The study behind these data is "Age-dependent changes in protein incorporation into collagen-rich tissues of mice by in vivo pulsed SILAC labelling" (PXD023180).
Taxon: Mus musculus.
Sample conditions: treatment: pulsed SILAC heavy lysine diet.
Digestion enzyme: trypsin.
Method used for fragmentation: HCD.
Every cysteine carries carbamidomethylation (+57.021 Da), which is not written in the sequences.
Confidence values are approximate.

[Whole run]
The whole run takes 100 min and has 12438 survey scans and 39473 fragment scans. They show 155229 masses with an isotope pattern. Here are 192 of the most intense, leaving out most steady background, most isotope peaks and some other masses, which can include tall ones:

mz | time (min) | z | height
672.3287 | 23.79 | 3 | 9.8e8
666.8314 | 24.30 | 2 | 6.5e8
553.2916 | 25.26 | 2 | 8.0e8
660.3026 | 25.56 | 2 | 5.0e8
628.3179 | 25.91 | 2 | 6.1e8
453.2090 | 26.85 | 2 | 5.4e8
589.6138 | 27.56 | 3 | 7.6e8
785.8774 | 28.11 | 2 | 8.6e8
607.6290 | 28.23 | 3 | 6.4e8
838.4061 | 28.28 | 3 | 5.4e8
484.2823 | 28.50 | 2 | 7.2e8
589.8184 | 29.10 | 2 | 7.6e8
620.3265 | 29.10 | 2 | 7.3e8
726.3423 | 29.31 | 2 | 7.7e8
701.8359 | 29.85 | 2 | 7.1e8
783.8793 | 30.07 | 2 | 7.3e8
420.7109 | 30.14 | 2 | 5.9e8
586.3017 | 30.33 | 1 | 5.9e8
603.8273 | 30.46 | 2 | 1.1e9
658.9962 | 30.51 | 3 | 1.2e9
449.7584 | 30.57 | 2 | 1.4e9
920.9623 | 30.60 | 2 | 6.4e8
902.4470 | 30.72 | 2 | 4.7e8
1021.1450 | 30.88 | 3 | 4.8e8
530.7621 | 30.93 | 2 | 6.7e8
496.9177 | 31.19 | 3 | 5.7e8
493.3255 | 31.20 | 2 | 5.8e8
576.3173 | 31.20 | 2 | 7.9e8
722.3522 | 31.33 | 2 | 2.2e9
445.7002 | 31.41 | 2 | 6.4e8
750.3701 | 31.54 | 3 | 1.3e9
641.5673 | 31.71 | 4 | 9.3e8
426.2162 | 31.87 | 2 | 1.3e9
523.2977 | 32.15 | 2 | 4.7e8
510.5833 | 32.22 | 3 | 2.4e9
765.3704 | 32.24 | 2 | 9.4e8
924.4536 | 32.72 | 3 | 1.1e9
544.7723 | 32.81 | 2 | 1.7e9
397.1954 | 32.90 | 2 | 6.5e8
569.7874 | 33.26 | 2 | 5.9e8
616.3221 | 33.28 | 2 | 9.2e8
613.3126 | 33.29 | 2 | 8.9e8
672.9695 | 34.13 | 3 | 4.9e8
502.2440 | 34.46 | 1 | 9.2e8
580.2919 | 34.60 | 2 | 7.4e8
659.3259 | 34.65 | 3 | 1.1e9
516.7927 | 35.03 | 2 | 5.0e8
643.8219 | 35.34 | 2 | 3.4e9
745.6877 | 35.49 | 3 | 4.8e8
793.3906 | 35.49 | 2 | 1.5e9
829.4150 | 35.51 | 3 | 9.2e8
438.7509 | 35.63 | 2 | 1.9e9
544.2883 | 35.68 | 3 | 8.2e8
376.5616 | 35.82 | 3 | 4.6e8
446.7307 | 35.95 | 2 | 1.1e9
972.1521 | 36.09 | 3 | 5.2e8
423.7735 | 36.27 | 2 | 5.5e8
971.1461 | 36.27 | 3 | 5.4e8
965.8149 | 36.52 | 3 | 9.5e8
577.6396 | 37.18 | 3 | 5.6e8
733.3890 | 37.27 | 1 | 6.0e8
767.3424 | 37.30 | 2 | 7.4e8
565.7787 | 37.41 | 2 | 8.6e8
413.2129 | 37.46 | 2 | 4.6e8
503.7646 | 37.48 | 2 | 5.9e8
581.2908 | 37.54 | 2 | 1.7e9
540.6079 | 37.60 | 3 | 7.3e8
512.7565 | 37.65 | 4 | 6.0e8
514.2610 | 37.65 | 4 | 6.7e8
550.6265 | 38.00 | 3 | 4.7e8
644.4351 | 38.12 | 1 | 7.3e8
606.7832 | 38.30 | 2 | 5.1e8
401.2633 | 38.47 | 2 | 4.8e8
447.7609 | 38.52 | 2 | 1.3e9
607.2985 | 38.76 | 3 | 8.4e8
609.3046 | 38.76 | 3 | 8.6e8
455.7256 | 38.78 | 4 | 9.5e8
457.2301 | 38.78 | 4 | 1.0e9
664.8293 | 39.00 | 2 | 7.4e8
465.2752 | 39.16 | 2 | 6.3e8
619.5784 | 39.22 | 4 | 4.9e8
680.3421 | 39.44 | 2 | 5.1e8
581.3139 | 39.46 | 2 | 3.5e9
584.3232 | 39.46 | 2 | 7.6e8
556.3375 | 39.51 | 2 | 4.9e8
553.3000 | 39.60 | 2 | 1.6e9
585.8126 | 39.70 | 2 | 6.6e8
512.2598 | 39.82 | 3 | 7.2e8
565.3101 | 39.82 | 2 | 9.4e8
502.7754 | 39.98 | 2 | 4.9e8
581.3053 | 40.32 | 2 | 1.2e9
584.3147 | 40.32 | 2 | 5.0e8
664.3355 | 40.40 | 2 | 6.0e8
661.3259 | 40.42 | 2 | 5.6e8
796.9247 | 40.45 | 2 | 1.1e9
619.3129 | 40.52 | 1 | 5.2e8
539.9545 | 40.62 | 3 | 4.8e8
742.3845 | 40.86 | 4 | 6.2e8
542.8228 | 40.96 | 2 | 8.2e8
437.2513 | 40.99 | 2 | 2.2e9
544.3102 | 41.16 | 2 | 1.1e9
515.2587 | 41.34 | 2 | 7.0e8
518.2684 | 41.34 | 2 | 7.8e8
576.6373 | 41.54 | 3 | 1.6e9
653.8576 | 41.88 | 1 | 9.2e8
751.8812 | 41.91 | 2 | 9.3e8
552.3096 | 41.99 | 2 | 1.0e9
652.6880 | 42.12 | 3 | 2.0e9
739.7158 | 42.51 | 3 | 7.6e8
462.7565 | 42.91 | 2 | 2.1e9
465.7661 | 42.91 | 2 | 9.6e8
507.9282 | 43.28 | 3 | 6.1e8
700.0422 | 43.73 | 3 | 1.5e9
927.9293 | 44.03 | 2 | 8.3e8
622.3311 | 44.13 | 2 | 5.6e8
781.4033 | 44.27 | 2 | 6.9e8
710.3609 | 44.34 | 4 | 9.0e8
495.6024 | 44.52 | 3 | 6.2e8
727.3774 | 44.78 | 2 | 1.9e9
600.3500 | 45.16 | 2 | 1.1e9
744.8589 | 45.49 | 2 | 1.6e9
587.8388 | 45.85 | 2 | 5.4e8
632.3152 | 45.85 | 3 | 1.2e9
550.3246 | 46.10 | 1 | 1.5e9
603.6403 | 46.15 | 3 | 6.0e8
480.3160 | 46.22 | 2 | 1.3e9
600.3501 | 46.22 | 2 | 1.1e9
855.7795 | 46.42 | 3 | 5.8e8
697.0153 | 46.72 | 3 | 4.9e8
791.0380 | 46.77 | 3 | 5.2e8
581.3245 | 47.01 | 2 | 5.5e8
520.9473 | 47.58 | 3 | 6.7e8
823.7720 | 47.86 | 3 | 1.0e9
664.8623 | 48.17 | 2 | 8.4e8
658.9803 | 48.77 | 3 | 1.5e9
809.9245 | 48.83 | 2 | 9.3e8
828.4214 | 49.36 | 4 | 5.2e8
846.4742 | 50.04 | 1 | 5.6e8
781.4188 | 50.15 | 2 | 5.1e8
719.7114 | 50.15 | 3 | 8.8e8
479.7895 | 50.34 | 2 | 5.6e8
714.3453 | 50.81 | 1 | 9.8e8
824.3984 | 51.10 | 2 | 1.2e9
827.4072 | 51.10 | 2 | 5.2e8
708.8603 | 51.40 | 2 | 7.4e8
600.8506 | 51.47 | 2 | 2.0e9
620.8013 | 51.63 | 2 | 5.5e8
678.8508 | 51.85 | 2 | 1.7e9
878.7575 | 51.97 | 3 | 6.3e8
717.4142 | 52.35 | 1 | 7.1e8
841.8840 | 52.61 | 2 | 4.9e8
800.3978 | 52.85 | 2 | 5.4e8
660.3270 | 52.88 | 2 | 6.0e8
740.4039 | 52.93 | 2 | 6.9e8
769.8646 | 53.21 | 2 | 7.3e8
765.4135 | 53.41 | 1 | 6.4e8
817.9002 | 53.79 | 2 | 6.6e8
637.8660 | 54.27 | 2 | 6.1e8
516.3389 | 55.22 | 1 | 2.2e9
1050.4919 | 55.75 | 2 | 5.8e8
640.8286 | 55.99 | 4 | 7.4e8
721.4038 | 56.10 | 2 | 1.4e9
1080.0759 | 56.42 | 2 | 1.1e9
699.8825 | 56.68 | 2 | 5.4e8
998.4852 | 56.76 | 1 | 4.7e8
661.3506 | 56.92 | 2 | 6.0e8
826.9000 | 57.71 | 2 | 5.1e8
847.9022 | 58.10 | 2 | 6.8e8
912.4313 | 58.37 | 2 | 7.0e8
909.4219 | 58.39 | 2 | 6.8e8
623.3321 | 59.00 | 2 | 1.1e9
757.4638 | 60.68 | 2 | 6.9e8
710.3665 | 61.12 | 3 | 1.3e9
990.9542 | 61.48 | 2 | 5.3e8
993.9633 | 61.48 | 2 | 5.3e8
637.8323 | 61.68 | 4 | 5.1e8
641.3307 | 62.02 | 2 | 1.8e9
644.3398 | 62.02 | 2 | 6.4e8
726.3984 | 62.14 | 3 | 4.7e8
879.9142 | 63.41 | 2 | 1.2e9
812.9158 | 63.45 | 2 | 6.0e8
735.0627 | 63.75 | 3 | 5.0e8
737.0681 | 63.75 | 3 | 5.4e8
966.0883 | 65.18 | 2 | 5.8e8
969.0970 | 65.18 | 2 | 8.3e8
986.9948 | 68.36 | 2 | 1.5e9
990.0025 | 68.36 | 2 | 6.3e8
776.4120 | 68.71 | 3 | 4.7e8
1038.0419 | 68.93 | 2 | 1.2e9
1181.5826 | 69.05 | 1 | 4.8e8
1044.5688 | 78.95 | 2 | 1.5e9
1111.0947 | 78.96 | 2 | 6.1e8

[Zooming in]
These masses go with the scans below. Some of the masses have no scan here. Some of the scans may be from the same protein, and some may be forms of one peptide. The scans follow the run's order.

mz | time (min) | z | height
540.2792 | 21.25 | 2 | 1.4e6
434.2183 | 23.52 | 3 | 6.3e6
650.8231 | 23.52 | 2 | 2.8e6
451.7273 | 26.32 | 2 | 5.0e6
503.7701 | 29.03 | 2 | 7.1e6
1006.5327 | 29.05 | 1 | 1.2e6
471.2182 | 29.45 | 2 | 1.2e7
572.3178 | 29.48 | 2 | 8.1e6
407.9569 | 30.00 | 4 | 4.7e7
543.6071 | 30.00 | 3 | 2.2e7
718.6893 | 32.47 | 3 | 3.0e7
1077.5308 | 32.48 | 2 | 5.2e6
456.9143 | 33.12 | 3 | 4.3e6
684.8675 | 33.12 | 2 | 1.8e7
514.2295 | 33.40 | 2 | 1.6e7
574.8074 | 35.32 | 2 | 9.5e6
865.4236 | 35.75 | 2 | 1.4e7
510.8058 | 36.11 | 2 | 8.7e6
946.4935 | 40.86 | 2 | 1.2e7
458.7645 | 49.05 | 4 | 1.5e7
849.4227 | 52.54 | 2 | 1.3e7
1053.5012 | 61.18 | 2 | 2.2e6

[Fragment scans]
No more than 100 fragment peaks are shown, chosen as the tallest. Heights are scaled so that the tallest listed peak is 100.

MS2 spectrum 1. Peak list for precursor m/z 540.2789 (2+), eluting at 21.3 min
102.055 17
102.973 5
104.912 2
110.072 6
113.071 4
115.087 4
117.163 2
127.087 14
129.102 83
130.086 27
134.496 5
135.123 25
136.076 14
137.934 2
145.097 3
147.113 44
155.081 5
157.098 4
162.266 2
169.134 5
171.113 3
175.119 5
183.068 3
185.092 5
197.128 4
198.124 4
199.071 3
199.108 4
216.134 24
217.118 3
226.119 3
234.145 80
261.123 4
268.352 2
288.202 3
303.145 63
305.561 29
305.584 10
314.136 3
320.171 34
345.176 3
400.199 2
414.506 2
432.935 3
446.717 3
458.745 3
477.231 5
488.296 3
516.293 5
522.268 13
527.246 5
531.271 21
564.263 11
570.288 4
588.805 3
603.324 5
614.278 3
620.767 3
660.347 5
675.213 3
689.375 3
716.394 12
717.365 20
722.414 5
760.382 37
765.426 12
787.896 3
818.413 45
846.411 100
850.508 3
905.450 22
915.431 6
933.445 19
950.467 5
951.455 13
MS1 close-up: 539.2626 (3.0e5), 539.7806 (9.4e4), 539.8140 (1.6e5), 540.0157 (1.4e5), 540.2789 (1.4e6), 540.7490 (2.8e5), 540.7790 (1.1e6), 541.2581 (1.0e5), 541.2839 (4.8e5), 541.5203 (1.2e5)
Potential peptides:
  YRPVSGGESK | 0.99
From: Collagen alpha-1(XII) chain (Col12a1, Q60847)
Annotated peaks: Imm-E 102.055 | y1-H2O+ 129.102 | y1-NH3+ 130.086 | Imm-Y 136.076 | y1+ 147.113 | internal PV-CO 169.134 | internal PV 197.128 | y2-H2O+ 216.134 | y2-NH3+ 217.118 | y2+ 234.145 | b2-NH3+ 303.145 | b2+ 320.171 | y3-H2O+ 345.176 | b3-NH3+ 400.199 | y9++ 458.745 | y5+ 477.231 | a4+ 488.296 | b4+ 516.293 | internal PVSGGE 527.246 | parent-H2O++ 531.271 | y6+ 564.263 | b5+ 603.324 | b6+ 660.347 | a7+ 689.375 | b7+ 717.365 | y8+ 760.382 | a8+ 818.413 | b8+ 846.411 | a9+ 905.450 | b9-H2O+ 915.431 | b9+ 933.445

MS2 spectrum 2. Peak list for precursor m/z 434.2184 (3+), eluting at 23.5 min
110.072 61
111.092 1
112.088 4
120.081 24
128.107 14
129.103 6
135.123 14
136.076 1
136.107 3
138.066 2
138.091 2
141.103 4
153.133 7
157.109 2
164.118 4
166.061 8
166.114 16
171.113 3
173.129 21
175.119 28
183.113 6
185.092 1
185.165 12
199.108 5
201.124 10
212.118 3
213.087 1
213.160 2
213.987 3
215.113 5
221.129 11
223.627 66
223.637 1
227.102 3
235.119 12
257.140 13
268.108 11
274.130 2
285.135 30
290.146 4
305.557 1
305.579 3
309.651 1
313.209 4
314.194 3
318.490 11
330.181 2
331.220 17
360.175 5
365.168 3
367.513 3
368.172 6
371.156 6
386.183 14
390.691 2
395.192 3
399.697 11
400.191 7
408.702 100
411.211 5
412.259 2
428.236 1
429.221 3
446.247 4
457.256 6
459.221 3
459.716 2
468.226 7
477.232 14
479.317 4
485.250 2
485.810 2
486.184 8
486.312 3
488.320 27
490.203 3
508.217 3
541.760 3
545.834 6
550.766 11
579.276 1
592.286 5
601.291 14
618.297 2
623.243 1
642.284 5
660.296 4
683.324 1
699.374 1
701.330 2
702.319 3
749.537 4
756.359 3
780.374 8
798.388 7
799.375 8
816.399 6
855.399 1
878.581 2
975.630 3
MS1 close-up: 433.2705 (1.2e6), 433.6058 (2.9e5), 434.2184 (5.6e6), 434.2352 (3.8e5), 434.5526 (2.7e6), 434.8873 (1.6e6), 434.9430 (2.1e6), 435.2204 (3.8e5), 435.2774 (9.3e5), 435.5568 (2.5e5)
Potential peptides:
  VTFHPTGDDRR | 0.99
From: Collagen alpha-1(XII) chain (Col12a1, Q60847)
Annotated peaks: Imm-H 110.072 | Imm-R-NH3 112.088 | Imm-F 120.081 | y1-H2O+ 157.109 | y2++ 166.114 | internal PT-CO 171.113 | a2+ 173.129 | y1+ 175.119 | b2-H2O+ 183.113 | internal PT 199.108 | b2+ 201.124 | y3-NH3++ 215.113 | y3++ 223.627 | internal HP 235.119 | internal FH-CO 257.140 | internal FH 285.135 | y5++ 309.651 | y2-H2O+ 313.209 | y2-NH3+ 314.194 | y8+++ 318.490 | b3-H2O+ 330.181 | y2+ 331.220 | y6++ 360.175 | y9+++ 367.513 | internal TFH-H2O 368.172 | internal PTGD 371.156 | internal TFH 386.183 | y7-H2O++ 399.697 | y7-NH3++ 400.191 | y7++ 408.702 | y3-H2O+ 428.236 | y3-NH3+ 429.221 | y3+ 446.247 | a4+ 457.256 | y8-H2O++ 468.226 | y8++ 477.232 | b4+ 485.250 | internal PTGDD 486.184 | y9-H2O++ 541.760 | y9++ 550.766 | y10-H2O++ 592.286 | y10++ 601.291 | y5+ 618.297 | internal PTGDDR 642.284 | y6-H2O+ 701.330 | y6-NH3+ 702.319 | y7-H2O+ 798.388 | y7-NH3+ 799.375 | y7+ 816.399 | b8+ 855.399

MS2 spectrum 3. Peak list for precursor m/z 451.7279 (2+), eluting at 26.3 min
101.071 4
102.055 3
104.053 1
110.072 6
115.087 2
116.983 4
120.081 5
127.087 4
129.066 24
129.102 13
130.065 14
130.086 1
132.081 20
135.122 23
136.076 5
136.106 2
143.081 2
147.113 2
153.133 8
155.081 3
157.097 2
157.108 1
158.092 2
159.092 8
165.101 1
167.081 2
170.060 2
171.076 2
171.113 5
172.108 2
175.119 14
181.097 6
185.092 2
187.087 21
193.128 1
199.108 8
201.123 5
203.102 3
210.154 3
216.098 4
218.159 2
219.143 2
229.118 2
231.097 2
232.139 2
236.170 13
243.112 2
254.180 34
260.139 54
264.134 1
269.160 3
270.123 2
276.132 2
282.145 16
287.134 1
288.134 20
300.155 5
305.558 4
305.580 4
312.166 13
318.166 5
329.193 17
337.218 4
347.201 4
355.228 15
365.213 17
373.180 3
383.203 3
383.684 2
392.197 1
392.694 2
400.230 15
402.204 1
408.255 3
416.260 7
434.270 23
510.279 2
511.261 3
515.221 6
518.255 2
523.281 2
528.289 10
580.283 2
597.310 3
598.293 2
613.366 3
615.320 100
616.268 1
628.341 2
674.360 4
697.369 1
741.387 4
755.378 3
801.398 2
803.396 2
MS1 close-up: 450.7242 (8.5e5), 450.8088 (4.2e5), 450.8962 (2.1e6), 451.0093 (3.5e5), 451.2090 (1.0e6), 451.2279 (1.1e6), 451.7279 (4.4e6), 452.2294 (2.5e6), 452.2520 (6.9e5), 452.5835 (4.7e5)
Potential peptides:
  TWSQAPGR | 0.99
From: Collagen alpha-1(XII) chain (Col12a1, Q60847)
Annotated peaks: Imm-Q 101.071 | y1-H2O+ 157.108 | y1-NH3+ 158.092 | Imm-W 159.092 | y1+ 175.119 | y2+ 232.139 | a2+ 260.139 | b2-H2O+ 270.123 | internal SQA 287.134 | b2+ 288.134 | y3-NH3+ 312.166 | y3+ 329.193 | y4-NH3+ 383.203 | y7-H2O++ 392.197 | y7-NH3++ 392.694 | y4+ 400.230 | y5-NH3+ 511.261 | y5+ 528.289 | y6-H2O+ 597.310 | y6-NH3+ 598.293 | y6+ 615.320 | y7+ 801.398

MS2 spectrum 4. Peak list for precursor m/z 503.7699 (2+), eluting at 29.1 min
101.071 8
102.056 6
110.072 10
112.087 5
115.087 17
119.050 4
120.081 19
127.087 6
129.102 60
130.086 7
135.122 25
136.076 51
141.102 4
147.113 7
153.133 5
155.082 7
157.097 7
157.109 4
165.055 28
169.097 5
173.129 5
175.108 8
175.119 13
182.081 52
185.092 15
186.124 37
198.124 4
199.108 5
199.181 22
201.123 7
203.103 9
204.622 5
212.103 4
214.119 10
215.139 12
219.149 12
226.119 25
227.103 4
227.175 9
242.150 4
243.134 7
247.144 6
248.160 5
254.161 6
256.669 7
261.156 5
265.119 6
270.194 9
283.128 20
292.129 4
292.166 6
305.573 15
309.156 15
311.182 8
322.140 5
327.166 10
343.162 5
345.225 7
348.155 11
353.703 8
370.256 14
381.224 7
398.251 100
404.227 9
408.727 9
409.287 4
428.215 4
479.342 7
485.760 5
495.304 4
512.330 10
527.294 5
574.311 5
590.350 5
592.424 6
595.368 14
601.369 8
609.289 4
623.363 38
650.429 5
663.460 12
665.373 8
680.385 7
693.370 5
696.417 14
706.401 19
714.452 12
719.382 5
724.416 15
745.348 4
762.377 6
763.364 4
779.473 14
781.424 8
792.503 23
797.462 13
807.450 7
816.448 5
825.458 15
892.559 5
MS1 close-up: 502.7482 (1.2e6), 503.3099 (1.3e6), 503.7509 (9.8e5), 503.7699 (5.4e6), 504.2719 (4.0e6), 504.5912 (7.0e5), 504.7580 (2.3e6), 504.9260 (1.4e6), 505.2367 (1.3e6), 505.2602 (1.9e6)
Potential peptides:
  RLQPQTTY | 0.99
From: Collagen alpha-1(XII) chain (Col12a1, Q60847)
Annotated peaks: Imm-Q 101.071 | Imm-R-NH3 112.087 | Imm-Y 136.076 | y1+ 182.081 | y2-H2O+ 265.119 | b2+ 270.194 | y2+ 283.128 | internal PQT-H2O 309.156 | internal PQT 327.166 | b6-H2O++ 353.703 | a3+ 370.256 | b3-NH3+ 381.224 | b3+ 398.251 | b7-H2O++ 404.227 | internal PQTT 428.215 | b4+ 495.304 | a5+ 595.368 | y5+ 609.289 | b5+ 623.363 | a6+ 696.417 | b6-H2O+ 706.401 | b6+ 724.416 | a7+ 797.462 | b7-H2O+ 807.450 | b7+ 825.458

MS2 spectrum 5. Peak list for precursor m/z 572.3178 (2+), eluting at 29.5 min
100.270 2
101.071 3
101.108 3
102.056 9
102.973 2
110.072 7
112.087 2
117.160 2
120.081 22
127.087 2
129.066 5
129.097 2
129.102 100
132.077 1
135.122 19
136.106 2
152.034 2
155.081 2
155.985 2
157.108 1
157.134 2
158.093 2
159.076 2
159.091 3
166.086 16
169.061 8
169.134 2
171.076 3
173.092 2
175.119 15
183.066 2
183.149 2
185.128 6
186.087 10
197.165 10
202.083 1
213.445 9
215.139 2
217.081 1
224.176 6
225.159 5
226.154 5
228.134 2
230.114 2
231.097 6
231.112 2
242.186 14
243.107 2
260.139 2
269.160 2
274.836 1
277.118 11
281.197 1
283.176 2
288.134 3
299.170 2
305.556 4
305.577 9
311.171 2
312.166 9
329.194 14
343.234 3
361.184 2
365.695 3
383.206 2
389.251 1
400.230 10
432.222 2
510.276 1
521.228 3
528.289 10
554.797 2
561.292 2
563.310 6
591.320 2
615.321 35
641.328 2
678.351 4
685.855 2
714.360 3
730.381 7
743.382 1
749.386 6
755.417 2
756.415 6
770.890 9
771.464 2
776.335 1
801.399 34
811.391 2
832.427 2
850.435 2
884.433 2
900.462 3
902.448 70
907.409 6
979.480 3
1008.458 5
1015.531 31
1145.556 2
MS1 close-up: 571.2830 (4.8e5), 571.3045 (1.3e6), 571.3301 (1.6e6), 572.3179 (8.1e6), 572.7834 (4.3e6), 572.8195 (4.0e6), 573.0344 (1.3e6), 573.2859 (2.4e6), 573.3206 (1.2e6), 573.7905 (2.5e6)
Relative to scan 3, the neutral mass is about 241.18 Da heavier. Recurring here: that scan's y1+, y3+, y4+, y5+, y6+ and y7+.
Potential peptides:
  KLTWSQAPGR | 0.99
From: Collagen alpha-1(XII) chain (Col12a1, Q60847)
Annotated peaks: Imm-Q 101.071 | a1+ 101.108 | Imm-R-NH3 112.087 | internal PG-CO 127.087 | internal PG 155.081 | y1-H2O+ 157.108 | y1-NH3+ 158.093 | Imm-W 159.091 | y1+ 175.119 | internal LT 215.139 | b2-H2O+ 224.176 | b2-NH3+ 225.159 | b2+ 242.186 | internal TW-CO 260.139 | internal TW 288.134 | y3-NH3+ 312.166 | y3+ 329.194 | b3+ 343.234 | y4-NH3+ 383.206 | y4+ 400.230 | y5+ 528.289 | parent-H2O++ 563.310 | y6+ 615.321 | y7+ 801.399 | y8-H2O+ 884.433 | y8+ 902.448 | y9+ 1015.531

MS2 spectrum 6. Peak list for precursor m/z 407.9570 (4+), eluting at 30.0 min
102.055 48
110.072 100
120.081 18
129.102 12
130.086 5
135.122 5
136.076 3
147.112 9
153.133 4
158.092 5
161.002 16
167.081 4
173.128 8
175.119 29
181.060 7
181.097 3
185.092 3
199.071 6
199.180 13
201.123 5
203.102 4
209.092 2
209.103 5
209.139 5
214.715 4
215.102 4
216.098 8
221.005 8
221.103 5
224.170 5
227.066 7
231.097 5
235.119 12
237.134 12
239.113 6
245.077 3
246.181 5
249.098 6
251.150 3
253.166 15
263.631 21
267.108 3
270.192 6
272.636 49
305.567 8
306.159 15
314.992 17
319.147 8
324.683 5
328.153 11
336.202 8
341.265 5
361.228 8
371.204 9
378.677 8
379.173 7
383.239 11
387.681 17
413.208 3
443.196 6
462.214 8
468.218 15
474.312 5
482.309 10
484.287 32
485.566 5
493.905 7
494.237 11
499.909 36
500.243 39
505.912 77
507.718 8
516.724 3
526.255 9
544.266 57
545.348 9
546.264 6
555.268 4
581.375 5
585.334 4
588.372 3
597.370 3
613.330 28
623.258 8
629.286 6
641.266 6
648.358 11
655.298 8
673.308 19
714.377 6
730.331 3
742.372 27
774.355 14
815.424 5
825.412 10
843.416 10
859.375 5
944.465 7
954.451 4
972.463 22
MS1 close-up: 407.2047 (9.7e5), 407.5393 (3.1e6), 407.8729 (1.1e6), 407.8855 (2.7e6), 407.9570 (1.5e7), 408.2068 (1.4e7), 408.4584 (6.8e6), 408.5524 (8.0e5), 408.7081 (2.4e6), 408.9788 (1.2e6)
Potential peptides:
  ILRVDEETEHTMR | 0.99
From: Collagen alpha-1(XII) chain (Col12a1, Q60847)
Annotated peaks: Imm-E 102.055 | Imm-H 110.072 | y1-NH3+ 158.092 | y1+ 175.119 | a2+ 199.180 | internal ET-CO 203.102 | internal VD 215.102 | internal HT-H2O 221.103 | internal DE-H2O 227.066 | internal ET 231.097 | internal HT 239.113 | internal DE 245.077 | internal EH-H2O 249.098 | y4-H2O++ 263.631 | internal EH 267.108 | internal LR 270.192 | y4++ 272.636 | y2+ 306.159 | y5-H2O++ 328.153 | internal RVD 371.204 | y6-H2O++ 378.677 | y6++ 387.681 | y7-H2O++ 443.196 | y11+++ 468.218 | internal LRVD 484.287 | b12+++ 485.566 | internal RVDE 500.243 | y12+++ 505.912 | y8-H2O++ 507.718 | y8++ 516.724 | y4-H2O+ 526.255 | y4+ 544.266 | b5+ 597.370 | y5-H2O+ 655.298 | y5+ 673.308 | y6+ 774.355

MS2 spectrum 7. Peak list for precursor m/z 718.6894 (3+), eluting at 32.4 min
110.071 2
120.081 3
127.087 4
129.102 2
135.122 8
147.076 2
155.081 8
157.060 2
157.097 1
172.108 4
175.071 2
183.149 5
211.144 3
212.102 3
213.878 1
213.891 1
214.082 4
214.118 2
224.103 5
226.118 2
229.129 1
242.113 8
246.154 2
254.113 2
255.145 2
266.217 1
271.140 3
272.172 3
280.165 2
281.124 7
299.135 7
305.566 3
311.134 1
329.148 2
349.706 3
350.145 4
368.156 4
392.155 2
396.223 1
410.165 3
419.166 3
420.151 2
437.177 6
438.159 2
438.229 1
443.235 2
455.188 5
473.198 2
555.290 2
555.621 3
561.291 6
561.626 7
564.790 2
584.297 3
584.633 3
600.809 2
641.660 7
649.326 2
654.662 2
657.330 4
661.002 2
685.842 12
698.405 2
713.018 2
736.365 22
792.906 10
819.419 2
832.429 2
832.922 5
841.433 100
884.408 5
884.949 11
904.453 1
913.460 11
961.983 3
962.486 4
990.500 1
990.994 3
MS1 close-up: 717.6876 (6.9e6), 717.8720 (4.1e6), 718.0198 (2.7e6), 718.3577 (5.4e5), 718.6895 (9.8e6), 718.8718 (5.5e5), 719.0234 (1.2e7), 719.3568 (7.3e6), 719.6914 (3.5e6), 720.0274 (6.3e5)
Potential peptides:
  SSGPGSPLTGNAATEEVRGNPR | 0.99
From: Collagen alpha-1(XII) chain (Col12a1, Q60847)
Annotated peaks: internal GP-CO 127.087 | a2+ 147.076 | internal GP 155.081 | b2-H2O+ 157.060 | b2+ 175.071 | internal PL-CO 183.149 | internal PL 211.144 | internal NP 212.102 | b3-H2O+ 214.082 | internal SGP-H2O 224.103 | internal SGP 242.113 | y2-NH3+ 255.145 | y2+ 272.172 | internal SGPG 299.135 | b4-H2O+ 311.134 | b4+ 329.148 | y6++ 349.706 | b5-H2O+ 368.156 | y4+ 443.235 | b6-H2O+ 455.188 | b6+ 473.198 | y10++ 564.790 | y19+++ 641.660 | y12++ 657.330 | y13++ 685.842 | y6+ 698.405 | parent-NH3+++ 713.018 | y14++ 736.365 | y15++ 792.906 | y16-H2O++ 832.429 | y16-NH3++ 832.922 | y16++ 841.433 | y17++ 884.949 | y18-H2O++ 904.453 | y18++ 913.460 | y19++ 961.983 | y19++ iso1 962.486 | y20++ 990.500 | y20++ iso1 990.994

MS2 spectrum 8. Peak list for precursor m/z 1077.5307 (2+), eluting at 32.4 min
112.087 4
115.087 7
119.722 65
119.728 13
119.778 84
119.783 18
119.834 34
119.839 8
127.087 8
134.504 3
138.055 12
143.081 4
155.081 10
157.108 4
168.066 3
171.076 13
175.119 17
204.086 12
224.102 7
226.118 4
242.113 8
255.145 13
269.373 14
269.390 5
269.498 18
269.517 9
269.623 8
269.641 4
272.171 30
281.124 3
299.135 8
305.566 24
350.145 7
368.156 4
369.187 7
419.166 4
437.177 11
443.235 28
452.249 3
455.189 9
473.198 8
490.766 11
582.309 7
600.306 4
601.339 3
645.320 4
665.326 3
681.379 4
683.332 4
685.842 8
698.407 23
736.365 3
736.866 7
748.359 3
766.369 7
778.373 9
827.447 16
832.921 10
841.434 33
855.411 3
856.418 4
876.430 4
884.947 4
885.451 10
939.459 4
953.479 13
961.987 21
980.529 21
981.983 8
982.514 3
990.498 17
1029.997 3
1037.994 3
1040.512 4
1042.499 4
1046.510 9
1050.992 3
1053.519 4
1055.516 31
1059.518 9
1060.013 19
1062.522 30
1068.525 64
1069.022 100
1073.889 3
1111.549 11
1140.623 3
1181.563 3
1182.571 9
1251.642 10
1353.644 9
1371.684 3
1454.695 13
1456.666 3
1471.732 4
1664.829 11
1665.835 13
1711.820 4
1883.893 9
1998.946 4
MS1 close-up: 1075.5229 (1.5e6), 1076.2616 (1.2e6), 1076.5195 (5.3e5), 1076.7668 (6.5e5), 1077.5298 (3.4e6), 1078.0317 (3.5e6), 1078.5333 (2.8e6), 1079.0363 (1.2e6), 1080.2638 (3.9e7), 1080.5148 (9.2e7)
The same neutral mass as scan 7, in a different charge state and at about the same time. Shared peaks include that scan's y4+, y6+, y13++, y14++, y16++, y17++, y19++ and y20++.
Potential peptides:
  SSGPGSPLTGNAATEEVRGNPR | 0.99
From: Collagen alpha-1(XII) chain (Col12a1, Q60847)
Annotated peaks: Imm-R-NH3 112.087 | internal AA-CO 115.087 | internal GP-CO 127.087 | internal AA 143.081 | internal GP 155.081 | y1-H2O+ 157.108 | y1+ 175.119 | internal SGP-H2O 224.102 | internal SGP 242.113 | y2-NH3+ 255.145 | y2+ 272.171 | internal SGPG 299.135 | b5-H2O+ 368.156 | y3-NH3+ 369.187 | y4+ 443.235 | internal PGSPL 452.249 | b6-H2O+ 455.189 | b6+ 473.198 | y5-NH3+ 582.309 | y11++ 600.306 | b8-H2O+ 665.326 | y6-NH3+ 681.379 | b8+ 683.332 | y13++ 685.842 | y6+ 698.407 | y14++ 736.365 | b9-H2O+ 766.369 | y7+ 827.447 | y16-NH3++ 832.921 | y16++ 841.434 | b18++ 856.418 | y17++ 884.947 | y8-NH3+ 939.459 | y19-NH3++ 953.479 | y19++ 961.987 | y20-NH3++ 981.983 | y20++ 990.498 | y9-NH3+ 1040.512 | parent-H2O++ 1068.525 | parent-NH3++ 1069.022 | y10-NH3+ 1111.549 | y13-NH3+ 1353.644 | y14-NH3+ 1454.695 | b16+ 1456.666 | y14+ 1471.732 | y16-NH3+ 1664.829 | y16-NH3+ iso1 1665.835 | b18+ 1711.820

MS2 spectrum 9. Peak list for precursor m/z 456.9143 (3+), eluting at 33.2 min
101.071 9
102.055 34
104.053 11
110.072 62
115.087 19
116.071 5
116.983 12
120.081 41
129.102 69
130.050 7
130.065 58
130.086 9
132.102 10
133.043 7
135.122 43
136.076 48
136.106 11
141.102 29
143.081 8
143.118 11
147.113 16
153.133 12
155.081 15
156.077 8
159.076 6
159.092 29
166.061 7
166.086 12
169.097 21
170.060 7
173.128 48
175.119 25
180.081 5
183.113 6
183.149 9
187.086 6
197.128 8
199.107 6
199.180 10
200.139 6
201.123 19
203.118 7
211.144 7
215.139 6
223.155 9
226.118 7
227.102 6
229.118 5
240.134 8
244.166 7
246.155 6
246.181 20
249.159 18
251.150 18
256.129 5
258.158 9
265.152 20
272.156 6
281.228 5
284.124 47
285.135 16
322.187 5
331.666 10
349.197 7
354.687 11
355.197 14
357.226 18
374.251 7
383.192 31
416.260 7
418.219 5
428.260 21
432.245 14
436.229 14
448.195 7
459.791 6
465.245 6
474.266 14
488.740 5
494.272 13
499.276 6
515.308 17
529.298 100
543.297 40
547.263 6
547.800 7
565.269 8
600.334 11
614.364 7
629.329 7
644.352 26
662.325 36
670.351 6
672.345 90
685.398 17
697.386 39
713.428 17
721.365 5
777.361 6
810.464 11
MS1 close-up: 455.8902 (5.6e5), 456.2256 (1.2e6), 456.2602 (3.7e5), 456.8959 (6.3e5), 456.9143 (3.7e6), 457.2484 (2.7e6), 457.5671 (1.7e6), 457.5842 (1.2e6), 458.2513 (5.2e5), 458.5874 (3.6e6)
Potential peptides:
  RVTWEPAPGEVK | 0.99
From: Collagen alpha-1(XII) chain (Col12a1, Q60847)
Annotated peaks: Imm-E 102.055 | b2-NH3++ 120.081 | y1-H2O+ 129.102 | y1-NH3+ 130.086 | y1+ 147.113 | Imm-W 159.092 | internal APG 226.118 | y2+ 246.181 | y5++ 265.152 | b4++ 272.156 | internal PGE 284.124 | y7++ 349.197 | b3+ 357.226 | internal PGEV 383.192 | y4+ 432.245 | a4+ 515.308 | y5+ 529.298 | b4+ 543.297 | y6+ 600.334 | a5+ 644.352 | b5+ 672.345 | y7+ 697.386

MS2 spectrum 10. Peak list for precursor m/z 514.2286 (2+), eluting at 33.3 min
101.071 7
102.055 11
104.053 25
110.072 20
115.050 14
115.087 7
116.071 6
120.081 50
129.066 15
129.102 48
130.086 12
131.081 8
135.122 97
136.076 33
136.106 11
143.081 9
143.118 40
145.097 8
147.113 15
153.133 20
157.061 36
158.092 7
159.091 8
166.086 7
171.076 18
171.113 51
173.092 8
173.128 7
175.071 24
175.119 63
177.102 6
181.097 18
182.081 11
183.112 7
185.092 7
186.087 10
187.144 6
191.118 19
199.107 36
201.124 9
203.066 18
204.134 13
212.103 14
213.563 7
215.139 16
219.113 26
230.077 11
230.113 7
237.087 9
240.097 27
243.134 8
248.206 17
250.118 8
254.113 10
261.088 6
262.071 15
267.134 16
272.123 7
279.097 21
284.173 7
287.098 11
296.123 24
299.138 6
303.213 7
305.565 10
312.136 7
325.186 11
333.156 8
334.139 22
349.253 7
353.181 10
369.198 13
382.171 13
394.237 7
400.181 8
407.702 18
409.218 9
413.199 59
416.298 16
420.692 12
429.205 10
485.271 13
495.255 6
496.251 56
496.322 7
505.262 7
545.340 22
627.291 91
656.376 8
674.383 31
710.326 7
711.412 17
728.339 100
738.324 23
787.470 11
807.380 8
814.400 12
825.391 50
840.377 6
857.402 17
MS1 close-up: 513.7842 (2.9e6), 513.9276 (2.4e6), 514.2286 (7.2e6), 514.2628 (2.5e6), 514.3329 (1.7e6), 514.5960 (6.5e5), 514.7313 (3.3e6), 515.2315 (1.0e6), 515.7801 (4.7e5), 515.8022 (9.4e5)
Potential peptides:
  SDPTMSSFR | 0.99
From: Collagen alpha-1(XII) chain (Col12a1, Q60847)
Annotated peaks: Imm-M 104.053 | Imm-F 120.081 | y1-NH3+ 158.092 | a2+ 175.071 | y1+ 175.119 | b2+ 203.066 | a3+ 272.123 | y3+ 409.218 | y7++ 413.199 | y4+ 496.251 | y5+ 627.291 | y6-H2O+ 710.326 | y6+ 728.339 | y7-H2O+ 807.380 | y7+ 825.391

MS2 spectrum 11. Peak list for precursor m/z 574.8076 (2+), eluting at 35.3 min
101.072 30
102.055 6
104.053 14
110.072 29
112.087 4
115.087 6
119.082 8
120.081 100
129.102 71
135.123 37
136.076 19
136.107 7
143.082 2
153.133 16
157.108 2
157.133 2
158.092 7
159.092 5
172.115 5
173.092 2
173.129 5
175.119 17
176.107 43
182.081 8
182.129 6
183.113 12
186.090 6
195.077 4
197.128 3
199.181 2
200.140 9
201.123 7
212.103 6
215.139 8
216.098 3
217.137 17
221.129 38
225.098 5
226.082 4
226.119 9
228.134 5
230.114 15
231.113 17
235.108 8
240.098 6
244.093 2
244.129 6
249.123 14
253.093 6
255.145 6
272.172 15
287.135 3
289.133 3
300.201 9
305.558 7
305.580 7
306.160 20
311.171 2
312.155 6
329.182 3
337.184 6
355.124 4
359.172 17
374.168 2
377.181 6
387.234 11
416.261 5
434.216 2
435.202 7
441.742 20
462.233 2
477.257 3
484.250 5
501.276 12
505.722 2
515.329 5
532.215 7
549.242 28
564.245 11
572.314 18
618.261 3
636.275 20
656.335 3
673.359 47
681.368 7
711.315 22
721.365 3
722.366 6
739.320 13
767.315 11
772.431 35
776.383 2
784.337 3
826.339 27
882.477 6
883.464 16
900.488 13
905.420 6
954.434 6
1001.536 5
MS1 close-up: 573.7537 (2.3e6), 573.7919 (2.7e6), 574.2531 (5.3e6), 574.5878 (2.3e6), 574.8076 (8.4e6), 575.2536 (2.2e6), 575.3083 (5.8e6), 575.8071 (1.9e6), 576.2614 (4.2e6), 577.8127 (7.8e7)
Potential peptides:
  FTQVTANSFK[+6.0201] | 0.99
From: Collagen alpha-1(XII) chain (Col12a1, Q60847)
Annotated peaks: Imm-Q 101.072 | Imm-F 120.081 | y1-H2O+ 135.123 | y1-NH3+ 136.107 | y1+ 153.133 | a2+ 221.129 | b2-H2O+ 231.113 | b2+ 249.123 | internal TAN 287.135 | y2+ 300.201 | internal TQV-H2O 311.171 | internal TQV 329.182 | y6++ 337.184 | b3-H2O+ 359.172 | internal TANS 374.168 | b3+ 377.181 | y3+ 387.234 | y8-H2O++ 441.742 | y4-NH3+ 484.250 | y4+ 501.276 | y5+ 572.314 | y6-NH3+ 656.335 | y6+ 673.359 | y7+ 772.431 | y8-H2O+ 882.477 | y8-NH3+ 883.464 | y8+ 900.488 | y9+ 1001.536

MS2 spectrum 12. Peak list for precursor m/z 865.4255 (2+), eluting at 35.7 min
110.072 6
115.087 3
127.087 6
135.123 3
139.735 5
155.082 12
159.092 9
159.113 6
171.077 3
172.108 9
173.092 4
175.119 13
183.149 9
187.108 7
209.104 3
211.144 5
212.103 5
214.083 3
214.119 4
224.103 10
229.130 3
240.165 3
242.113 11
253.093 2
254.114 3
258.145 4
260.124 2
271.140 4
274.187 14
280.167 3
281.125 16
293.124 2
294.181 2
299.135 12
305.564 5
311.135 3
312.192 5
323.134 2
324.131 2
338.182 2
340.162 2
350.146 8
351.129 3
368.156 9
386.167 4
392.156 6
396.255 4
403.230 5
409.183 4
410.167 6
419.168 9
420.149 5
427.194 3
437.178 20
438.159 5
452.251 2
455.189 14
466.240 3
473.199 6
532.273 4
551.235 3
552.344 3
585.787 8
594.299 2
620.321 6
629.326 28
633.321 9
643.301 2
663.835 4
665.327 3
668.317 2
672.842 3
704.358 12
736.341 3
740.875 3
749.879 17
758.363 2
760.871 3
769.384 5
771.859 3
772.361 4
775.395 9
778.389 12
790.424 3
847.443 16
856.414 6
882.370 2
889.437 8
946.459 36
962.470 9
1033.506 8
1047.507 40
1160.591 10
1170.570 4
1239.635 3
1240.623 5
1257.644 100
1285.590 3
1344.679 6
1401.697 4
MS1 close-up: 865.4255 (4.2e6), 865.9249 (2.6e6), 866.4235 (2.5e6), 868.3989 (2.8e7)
Against scan 7, this peptide measures about 424.21 Da lighter. Shared peaks include that scan's b6+. Moved by the same mass, divided by the ion's charge: scan 7's y6+ to 274.187 (y2+ here), y16++ to 629.326 (y12++ here), y17++ to 672.842 (y13++ here), y19++ to 749.879 (y15++ here), y20++ to 778.389 (y16++ here).
Potential peptides:
  SSGPGSPLTGNAATEEVR | 0.99
From: Collagen alpha-1(XII) chain (Col12a1, Q60847)
Annotated peaks: internal GP-CO 127.087 | internal GP 155.082 | internal AT 173.092 | y1+ 175.119 | internal PL-CO 183.149 | internal PL 211.144 | internal GPG 212.103 | b3-H2O+ 214.083 | internal SGP-H2O 224.103 | internal SGP 242.113 | y2+ 274.187 | internal PLT-H2O 294.181 | internal SGPG 299.135 | b4-H2O+ 311.135 | internal PLT 312.192 | b5-H2O+ 368.156 | b5+ 386.167 | y3+ 403.230 | internal PGSPL 452.251 | b6-H2O+ 455.189 | b6+ 473.199 | y4+ 532.273 | y12-H2O++ 620.321 | y12++ 629.326 | y5+ 633.321 | y13-H2O++ 663.835 | b8-H2O+ 665.327 | y13++ 672.842 | y6+ 704.358 | y15-H2O++ 740.875 | y15++ 749.879 | y7-NH3+ 758.363 | y16-H2O++ 769.384 | y7+ 775.395 | y16++ 778.389 | parent-H2O++ 856.414 | y8+ 889.437 | y9+ 946.459 | y10+ 1047.507 | y11+ 1160.591 | y12-H2O+ 1239.635 | y12-NH3+ 1240.623 | y12+ 1257.644 | y13+ 1344.679 | y14+ 1401.697

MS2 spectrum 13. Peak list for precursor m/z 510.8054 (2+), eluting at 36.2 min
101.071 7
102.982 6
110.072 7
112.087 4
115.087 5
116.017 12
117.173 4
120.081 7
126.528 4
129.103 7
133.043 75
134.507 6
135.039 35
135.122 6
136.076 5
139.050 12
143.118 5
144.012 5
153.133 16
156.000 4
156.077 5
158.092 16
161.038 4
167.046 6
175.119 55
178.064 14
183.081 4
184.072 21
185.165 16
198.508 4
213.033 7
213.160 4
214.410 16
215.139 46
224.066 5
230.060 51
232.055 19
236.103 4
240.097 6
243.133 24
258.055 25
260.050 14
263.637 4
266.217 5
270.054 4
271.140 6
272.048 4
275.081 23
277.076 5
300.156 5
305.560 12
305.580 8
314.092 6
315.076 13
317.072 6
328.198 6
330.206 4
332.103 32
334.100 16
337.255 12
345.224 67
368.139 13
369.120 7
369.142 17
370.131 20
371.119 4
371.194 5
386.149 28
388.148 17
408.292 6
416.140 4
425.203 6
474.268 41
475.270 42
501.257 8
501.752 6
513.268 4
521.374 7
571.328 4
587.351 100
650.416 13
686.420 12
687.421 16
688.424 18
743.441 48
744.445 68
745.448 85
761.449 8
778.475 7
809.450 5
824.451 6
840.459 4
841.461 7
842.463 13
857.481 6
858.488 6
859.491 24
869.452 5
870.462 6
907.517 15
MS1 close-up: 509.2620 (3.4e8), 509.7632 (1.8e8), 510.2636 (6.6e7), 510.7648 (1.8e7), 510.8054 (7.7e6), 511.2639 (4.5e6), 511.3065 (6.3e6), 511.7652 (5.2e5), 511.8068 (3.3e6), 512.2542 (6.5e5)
Potential peptides:
  IEQELAAIK[+6.0201] | 0.90
From: Collagen alpha-1(XII) chain (Col12a1, Q60847)
Annotated peaks: Imm-Q 101.071 | y1-H2O+ 135.122 | y1+ 153.133 | a2+ 215.139 | b2+ 243.133 | y2+ 266.217 | y3+ 337.255 | b3+ 371.194 | y4+ 408.292 | y5+ 521.374 | y6+ 650.416 | y7-NH3+ 761.449 | y7+ 778.475 | y8+ 907.517

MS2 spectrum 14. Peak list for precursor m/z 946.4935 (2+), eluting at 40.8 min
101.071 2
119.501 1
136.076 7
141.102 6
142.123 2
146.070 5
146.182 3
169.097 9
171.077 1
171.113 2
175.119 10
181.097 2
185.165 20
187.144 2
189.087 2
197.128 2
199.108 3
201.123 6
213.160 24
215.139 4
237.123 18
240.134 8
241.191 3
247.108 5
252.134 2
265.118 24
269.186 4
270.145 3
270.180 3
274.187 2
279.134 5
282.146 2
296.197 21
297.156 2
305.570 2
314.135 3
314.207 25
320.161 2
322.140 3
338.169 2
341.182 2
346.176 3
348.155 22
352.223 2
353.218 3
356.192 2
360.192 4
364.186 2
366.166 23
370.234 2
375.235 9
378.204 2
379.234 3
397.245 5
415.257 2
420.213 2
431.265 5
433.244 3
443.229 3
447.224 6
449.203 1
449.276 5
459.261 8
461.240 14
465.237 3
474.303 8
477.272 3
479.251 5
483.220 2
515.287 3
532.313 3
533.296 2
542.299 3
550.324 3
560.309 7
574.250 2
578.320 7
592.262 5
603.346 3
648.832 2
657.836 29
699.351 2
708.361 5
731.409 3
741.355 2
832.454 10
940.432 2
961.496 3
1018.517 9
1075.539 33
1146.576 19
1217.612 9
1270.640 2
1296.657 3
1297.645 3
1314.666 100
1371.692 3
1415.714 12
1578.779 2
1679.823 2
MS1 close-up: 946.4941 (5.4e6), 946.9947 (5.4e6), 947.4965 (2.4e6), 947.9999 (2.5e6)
Potential peptides:
  LVTYTPAAGGETQEVTVR | 0.99
From: Collagen alpha-1(XII) chain (Col12a1, Q60847)
Annotated peaks: Imm-Q 101.071 | Imm-Y 136.076 | internal PA-CO 141.102 | internal PA 169.097 | internal TP-CO 171.113 | y1+ 175.119 | internal TP-H2O 181.097 | a2+ 185.165 | internal TP 199.108 | internal VT 201.123 | b2+ 213.160 | internal TY-CO 237.123 | internal PAA 240.134 | internal TY-H2O 247.108 | internal TPA-H2O 252.134 | internal TY 265.118 | internal TPA 270.145 | y2+ 274.187 | b3-H2O+ 296.197 | internal PAAG 297.156 | b3+ 314.207 | internal TPAA 341.182 | internal VTY-H2O 346.176 | internal TYT-H2O 348.155 | internal VTY 364.186 | internal TYT 366.166 | y3+ 375.235 | a4+ 449.276 | b4-H2O+ 459.261 | internal VTYT 465.237 | y4+ 474.303 | b4+ 477.272 | internal PAAGGE 483.220 | a5+ 550.324 | b5-H2O+ 560.309 | b5+ 578.320 | y5+ 603.346 | y13-H2O++ 648.832 | y13++ 657.836 | y14-H2O++ 699.351 | y14++ 708.361 | y6+ 731.409 | y7+ 832.454 | y8+ 961.496 | y9+ 1018.517 | y10+ 1075.539 | y11+ 1146.576 | y12+ 1217.612 | y13-H2O+ 1296.657 | y13-NH3+ 1297.645 | y13+ 1314.666 | y14+ 1415.714 | y15+ 1578.779 | y16+ 1679.823

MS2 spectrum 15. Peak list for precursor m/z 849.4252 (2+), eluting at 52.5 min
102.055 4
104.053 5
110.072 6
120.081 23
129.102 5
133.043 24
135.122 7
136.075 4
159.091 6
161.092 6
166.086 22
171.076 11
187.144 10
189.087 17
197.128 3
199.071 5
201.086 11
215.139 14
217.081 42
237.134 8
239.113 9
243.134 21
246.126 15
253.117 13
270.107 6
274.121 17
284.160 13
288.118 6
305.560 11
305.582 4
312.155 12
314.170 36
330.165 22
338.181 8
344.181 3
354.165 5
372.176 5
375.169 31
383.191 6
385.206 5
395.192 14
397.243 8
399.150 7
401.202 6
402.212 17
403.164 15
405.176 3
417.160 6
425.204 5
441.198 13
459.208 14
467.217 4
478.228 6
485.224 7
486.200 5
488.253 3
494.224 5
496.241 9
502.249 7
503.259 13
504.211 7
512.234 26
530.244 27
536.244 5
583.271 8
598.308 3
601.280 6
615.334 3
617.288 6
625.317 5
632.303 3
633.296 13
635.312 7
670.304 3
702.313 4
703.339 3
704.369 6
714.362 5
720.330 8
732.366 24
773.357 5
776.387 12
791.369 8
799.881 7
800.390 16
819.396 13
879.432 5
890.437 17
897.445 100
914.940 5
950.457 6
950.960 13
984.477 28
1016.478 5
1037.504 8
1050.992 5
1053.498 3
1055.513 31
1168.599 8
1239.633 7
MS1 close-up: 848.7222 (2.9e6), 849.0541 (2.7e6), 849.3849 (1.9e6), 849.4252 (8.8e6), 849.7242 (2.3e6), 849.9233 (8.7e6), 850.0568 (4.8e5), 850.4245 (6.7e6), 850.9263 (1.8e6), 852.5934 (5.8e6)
Potential peptides:
  SELEAIASPPAETHVF | 0.99
From: Collagen alpha-1(XII) chain (Col12a1, Q60847)
Annotated peaks: Imm-E 102.055 | Imm-H 110.072 | Imm-F 120.081 | y1+ 166.086 | a2+ 189.087 | b2-H2O+ 199.071 | internal EA 201.086 | internal EL-CO 215.139 | b2+ 217.081 | internal HV 237.134 | internal TH 239.113 | internal EL 243.134 | b3-H2O+ 312.155 | internal LEA 314.170 | b3+ 330.165 | internal THV 338.181 | internal ELE-H2O 354.165 | internal ELE 372.176 | internal EAIA 385.206 | internal PPAE 395.192 | y3+ 402.212 | b4-H2O+ 441.198 | b4+ 459.208 | internal PPAET 496.241 | a5+ 502.249 | y4+ 503.259 | b5-H2O+ 512.234 | b5+ 530.244 | internal PAETH 536.244 | b6-H2O+ 625.317 | y5+ 632.303 | internal PPAETH 633.296 | internal PAETHV 635.312 | y6+ 703.339 | b7+ 714.362 | y7+ 800.390 | y8-H2O+ 879.432 | y8+ 897.445 | y9+ 984.477 | y10-H2O+ 1037.504 | y10+ 1055.513 | y11+ 1168.599 | y12+ 1239.633

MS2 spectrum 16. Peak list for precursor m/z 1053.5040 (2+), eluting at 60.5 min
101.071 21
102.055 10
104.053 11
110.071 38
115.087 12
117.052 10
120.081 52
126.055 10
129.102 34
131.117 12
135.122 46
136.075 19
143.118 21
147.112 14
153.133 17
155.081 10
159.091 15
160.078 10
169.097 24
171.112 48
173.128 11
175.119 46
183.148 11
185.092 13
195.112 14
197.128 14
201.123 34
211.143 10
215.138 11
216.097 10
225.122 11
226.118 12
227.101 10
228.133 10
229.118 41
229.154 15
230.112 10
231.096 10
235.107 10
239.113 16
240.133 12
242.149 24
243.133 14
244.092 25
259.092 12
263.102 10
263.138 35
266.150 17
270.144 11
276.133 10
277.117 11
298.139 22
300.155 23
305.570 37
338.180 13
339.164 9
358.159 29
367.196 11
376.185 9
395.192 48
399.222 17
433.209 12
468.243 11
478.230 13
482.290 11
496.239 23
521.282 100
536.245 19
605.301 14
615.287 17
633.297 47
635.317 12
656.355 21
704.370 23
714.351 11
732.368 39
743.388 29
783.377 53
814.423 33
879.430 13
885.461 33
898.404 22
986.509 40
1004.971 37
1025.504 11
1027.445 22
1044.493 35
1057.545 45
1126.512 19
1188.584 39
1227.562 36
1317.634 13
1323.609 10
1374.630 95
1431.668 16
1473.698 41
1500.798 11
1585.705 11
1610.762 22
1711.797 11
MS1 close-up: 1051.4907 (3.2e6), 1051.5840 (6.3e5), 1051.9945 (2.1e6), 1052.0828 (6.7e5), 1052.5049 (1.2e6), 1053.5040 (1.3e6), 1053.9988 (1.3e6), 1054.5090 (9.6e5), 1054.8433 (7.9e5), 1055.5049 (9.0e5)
Potential peptides:
  PPAETHVFTVEDFDAFQR | 0.99
From: Collagen alpha-1(XII) chain (Col12a1, Q60847)
Annotated peaks: Imm-Q 101.071 | Imm-E 102.055 | Imm-H 110.071 | Imm-F 120.081 | internal PA 169.097 | internal TV-CO 173.128 | y1+ 175.119 | b2+ 195.112 | internal TV 201.123 | internal VE 229.118 | internal ET 231.096 | internal DF-CO 235.107 | internal TH 239.113 | internal DF 263.102 | b3+ 266.150 | internal FQ 276.133 | internal PAE 298.139 | internal THV 338.180 | a4+ 367.196 | b4+ 395.192 | a5+ 468.243 | b5-H2O+ 478.230 | b5+ 496.239 | y4+ 521.282 | internal PAETH 536.245 | a6+ 605.301 | b6-H2O+ 615.287 | b6+ 633.297 | internal PAETHV 635.317 | a7+ 704.370 | b7-H2O+ 714.351 | b7+ 732.368 | y6+ 783.377 | b8+ 879.430 | y7+ 898.404 | y17++ 1004.971 | y8+ 1027.445 | parent-H2O++ 1044.493 | y9+ 1126.512 | y10+ 1227.562 | b12+ 1323.609 | y11+ 1374.630 | y12+ 1473.698 | b14+ 1585.705 | y13+ 1610.762 | y14+ 1711.797

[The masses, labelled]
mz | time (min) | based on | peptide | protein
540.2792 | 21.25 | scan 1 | YRPVSGGESK | Col12a1
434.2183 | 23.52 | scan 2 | VTFHPTGDDRR | Col12a1
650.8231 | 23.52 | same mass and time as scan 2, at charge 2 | VTFHPTGDDRR | Col12a1
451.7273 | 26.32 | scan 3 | TWSQAPGR | Col12a1
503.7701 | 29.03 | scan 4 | RLQPQTTY | Col12a1
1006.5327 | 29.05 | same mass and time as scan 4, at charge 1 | RLQPQTTY | Col12a1
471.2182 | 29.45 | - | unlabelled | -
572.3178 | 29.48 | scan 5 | KLTWSQAPGR | Col12a1
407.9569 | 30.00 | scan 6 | ILRVDEETEHTMR | Col12a1
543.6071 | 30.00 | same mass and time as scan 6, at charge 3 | ILRVDEETEHTMR | Col12a1
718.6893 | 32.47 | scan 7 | SSGPGSPLTGNAATEEVRGNPR | Col12a1
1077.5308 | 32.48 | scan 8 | SSGPGSPLTGNAATEEVRGNPR | Col12a1
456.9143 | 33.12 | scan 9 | RVTWEPAPGEVK | Col12a1
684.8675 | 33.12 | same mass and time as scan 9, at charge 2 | RVTWEPAPGEVK | Col12a1
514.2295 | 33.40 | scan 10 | SDPTMSSFR | Col12a1
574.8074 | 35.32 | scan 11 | FTQVTANSFK[+6.0201] | Col12a1
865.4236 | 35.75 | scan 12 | SSGPGSPLTGNAATEEVR | Col12a1
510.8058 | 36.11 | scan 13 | IEQELAAIK[+6.0201] | Col12a1
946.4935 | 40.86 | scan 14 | LVTYTPAAGGETQEVTVR | Col12a1
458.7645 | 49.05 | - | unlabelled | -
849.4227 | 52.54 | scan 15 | SELEAIASPPAETHVF | Col12a1
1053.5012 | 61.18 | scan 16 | PPAETHVFTVEDFDAFQR | Col12a1

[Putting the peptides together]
- Scans 1, 2, 3, 4, 5, 6, 7, 8, 9, 10, 11, 12, 13, 14, 15 and 16: 15 peptides of Collagen alpha-1(XII) chain (Col12a1, Q60847). These scans cover residues 582-607, 620-628, 640-649, 740-749, 757-766, 797-818, 845-862, 1001-1013, 1054-1061, 1096-1115 and 1119-1129 of its 3120 residues.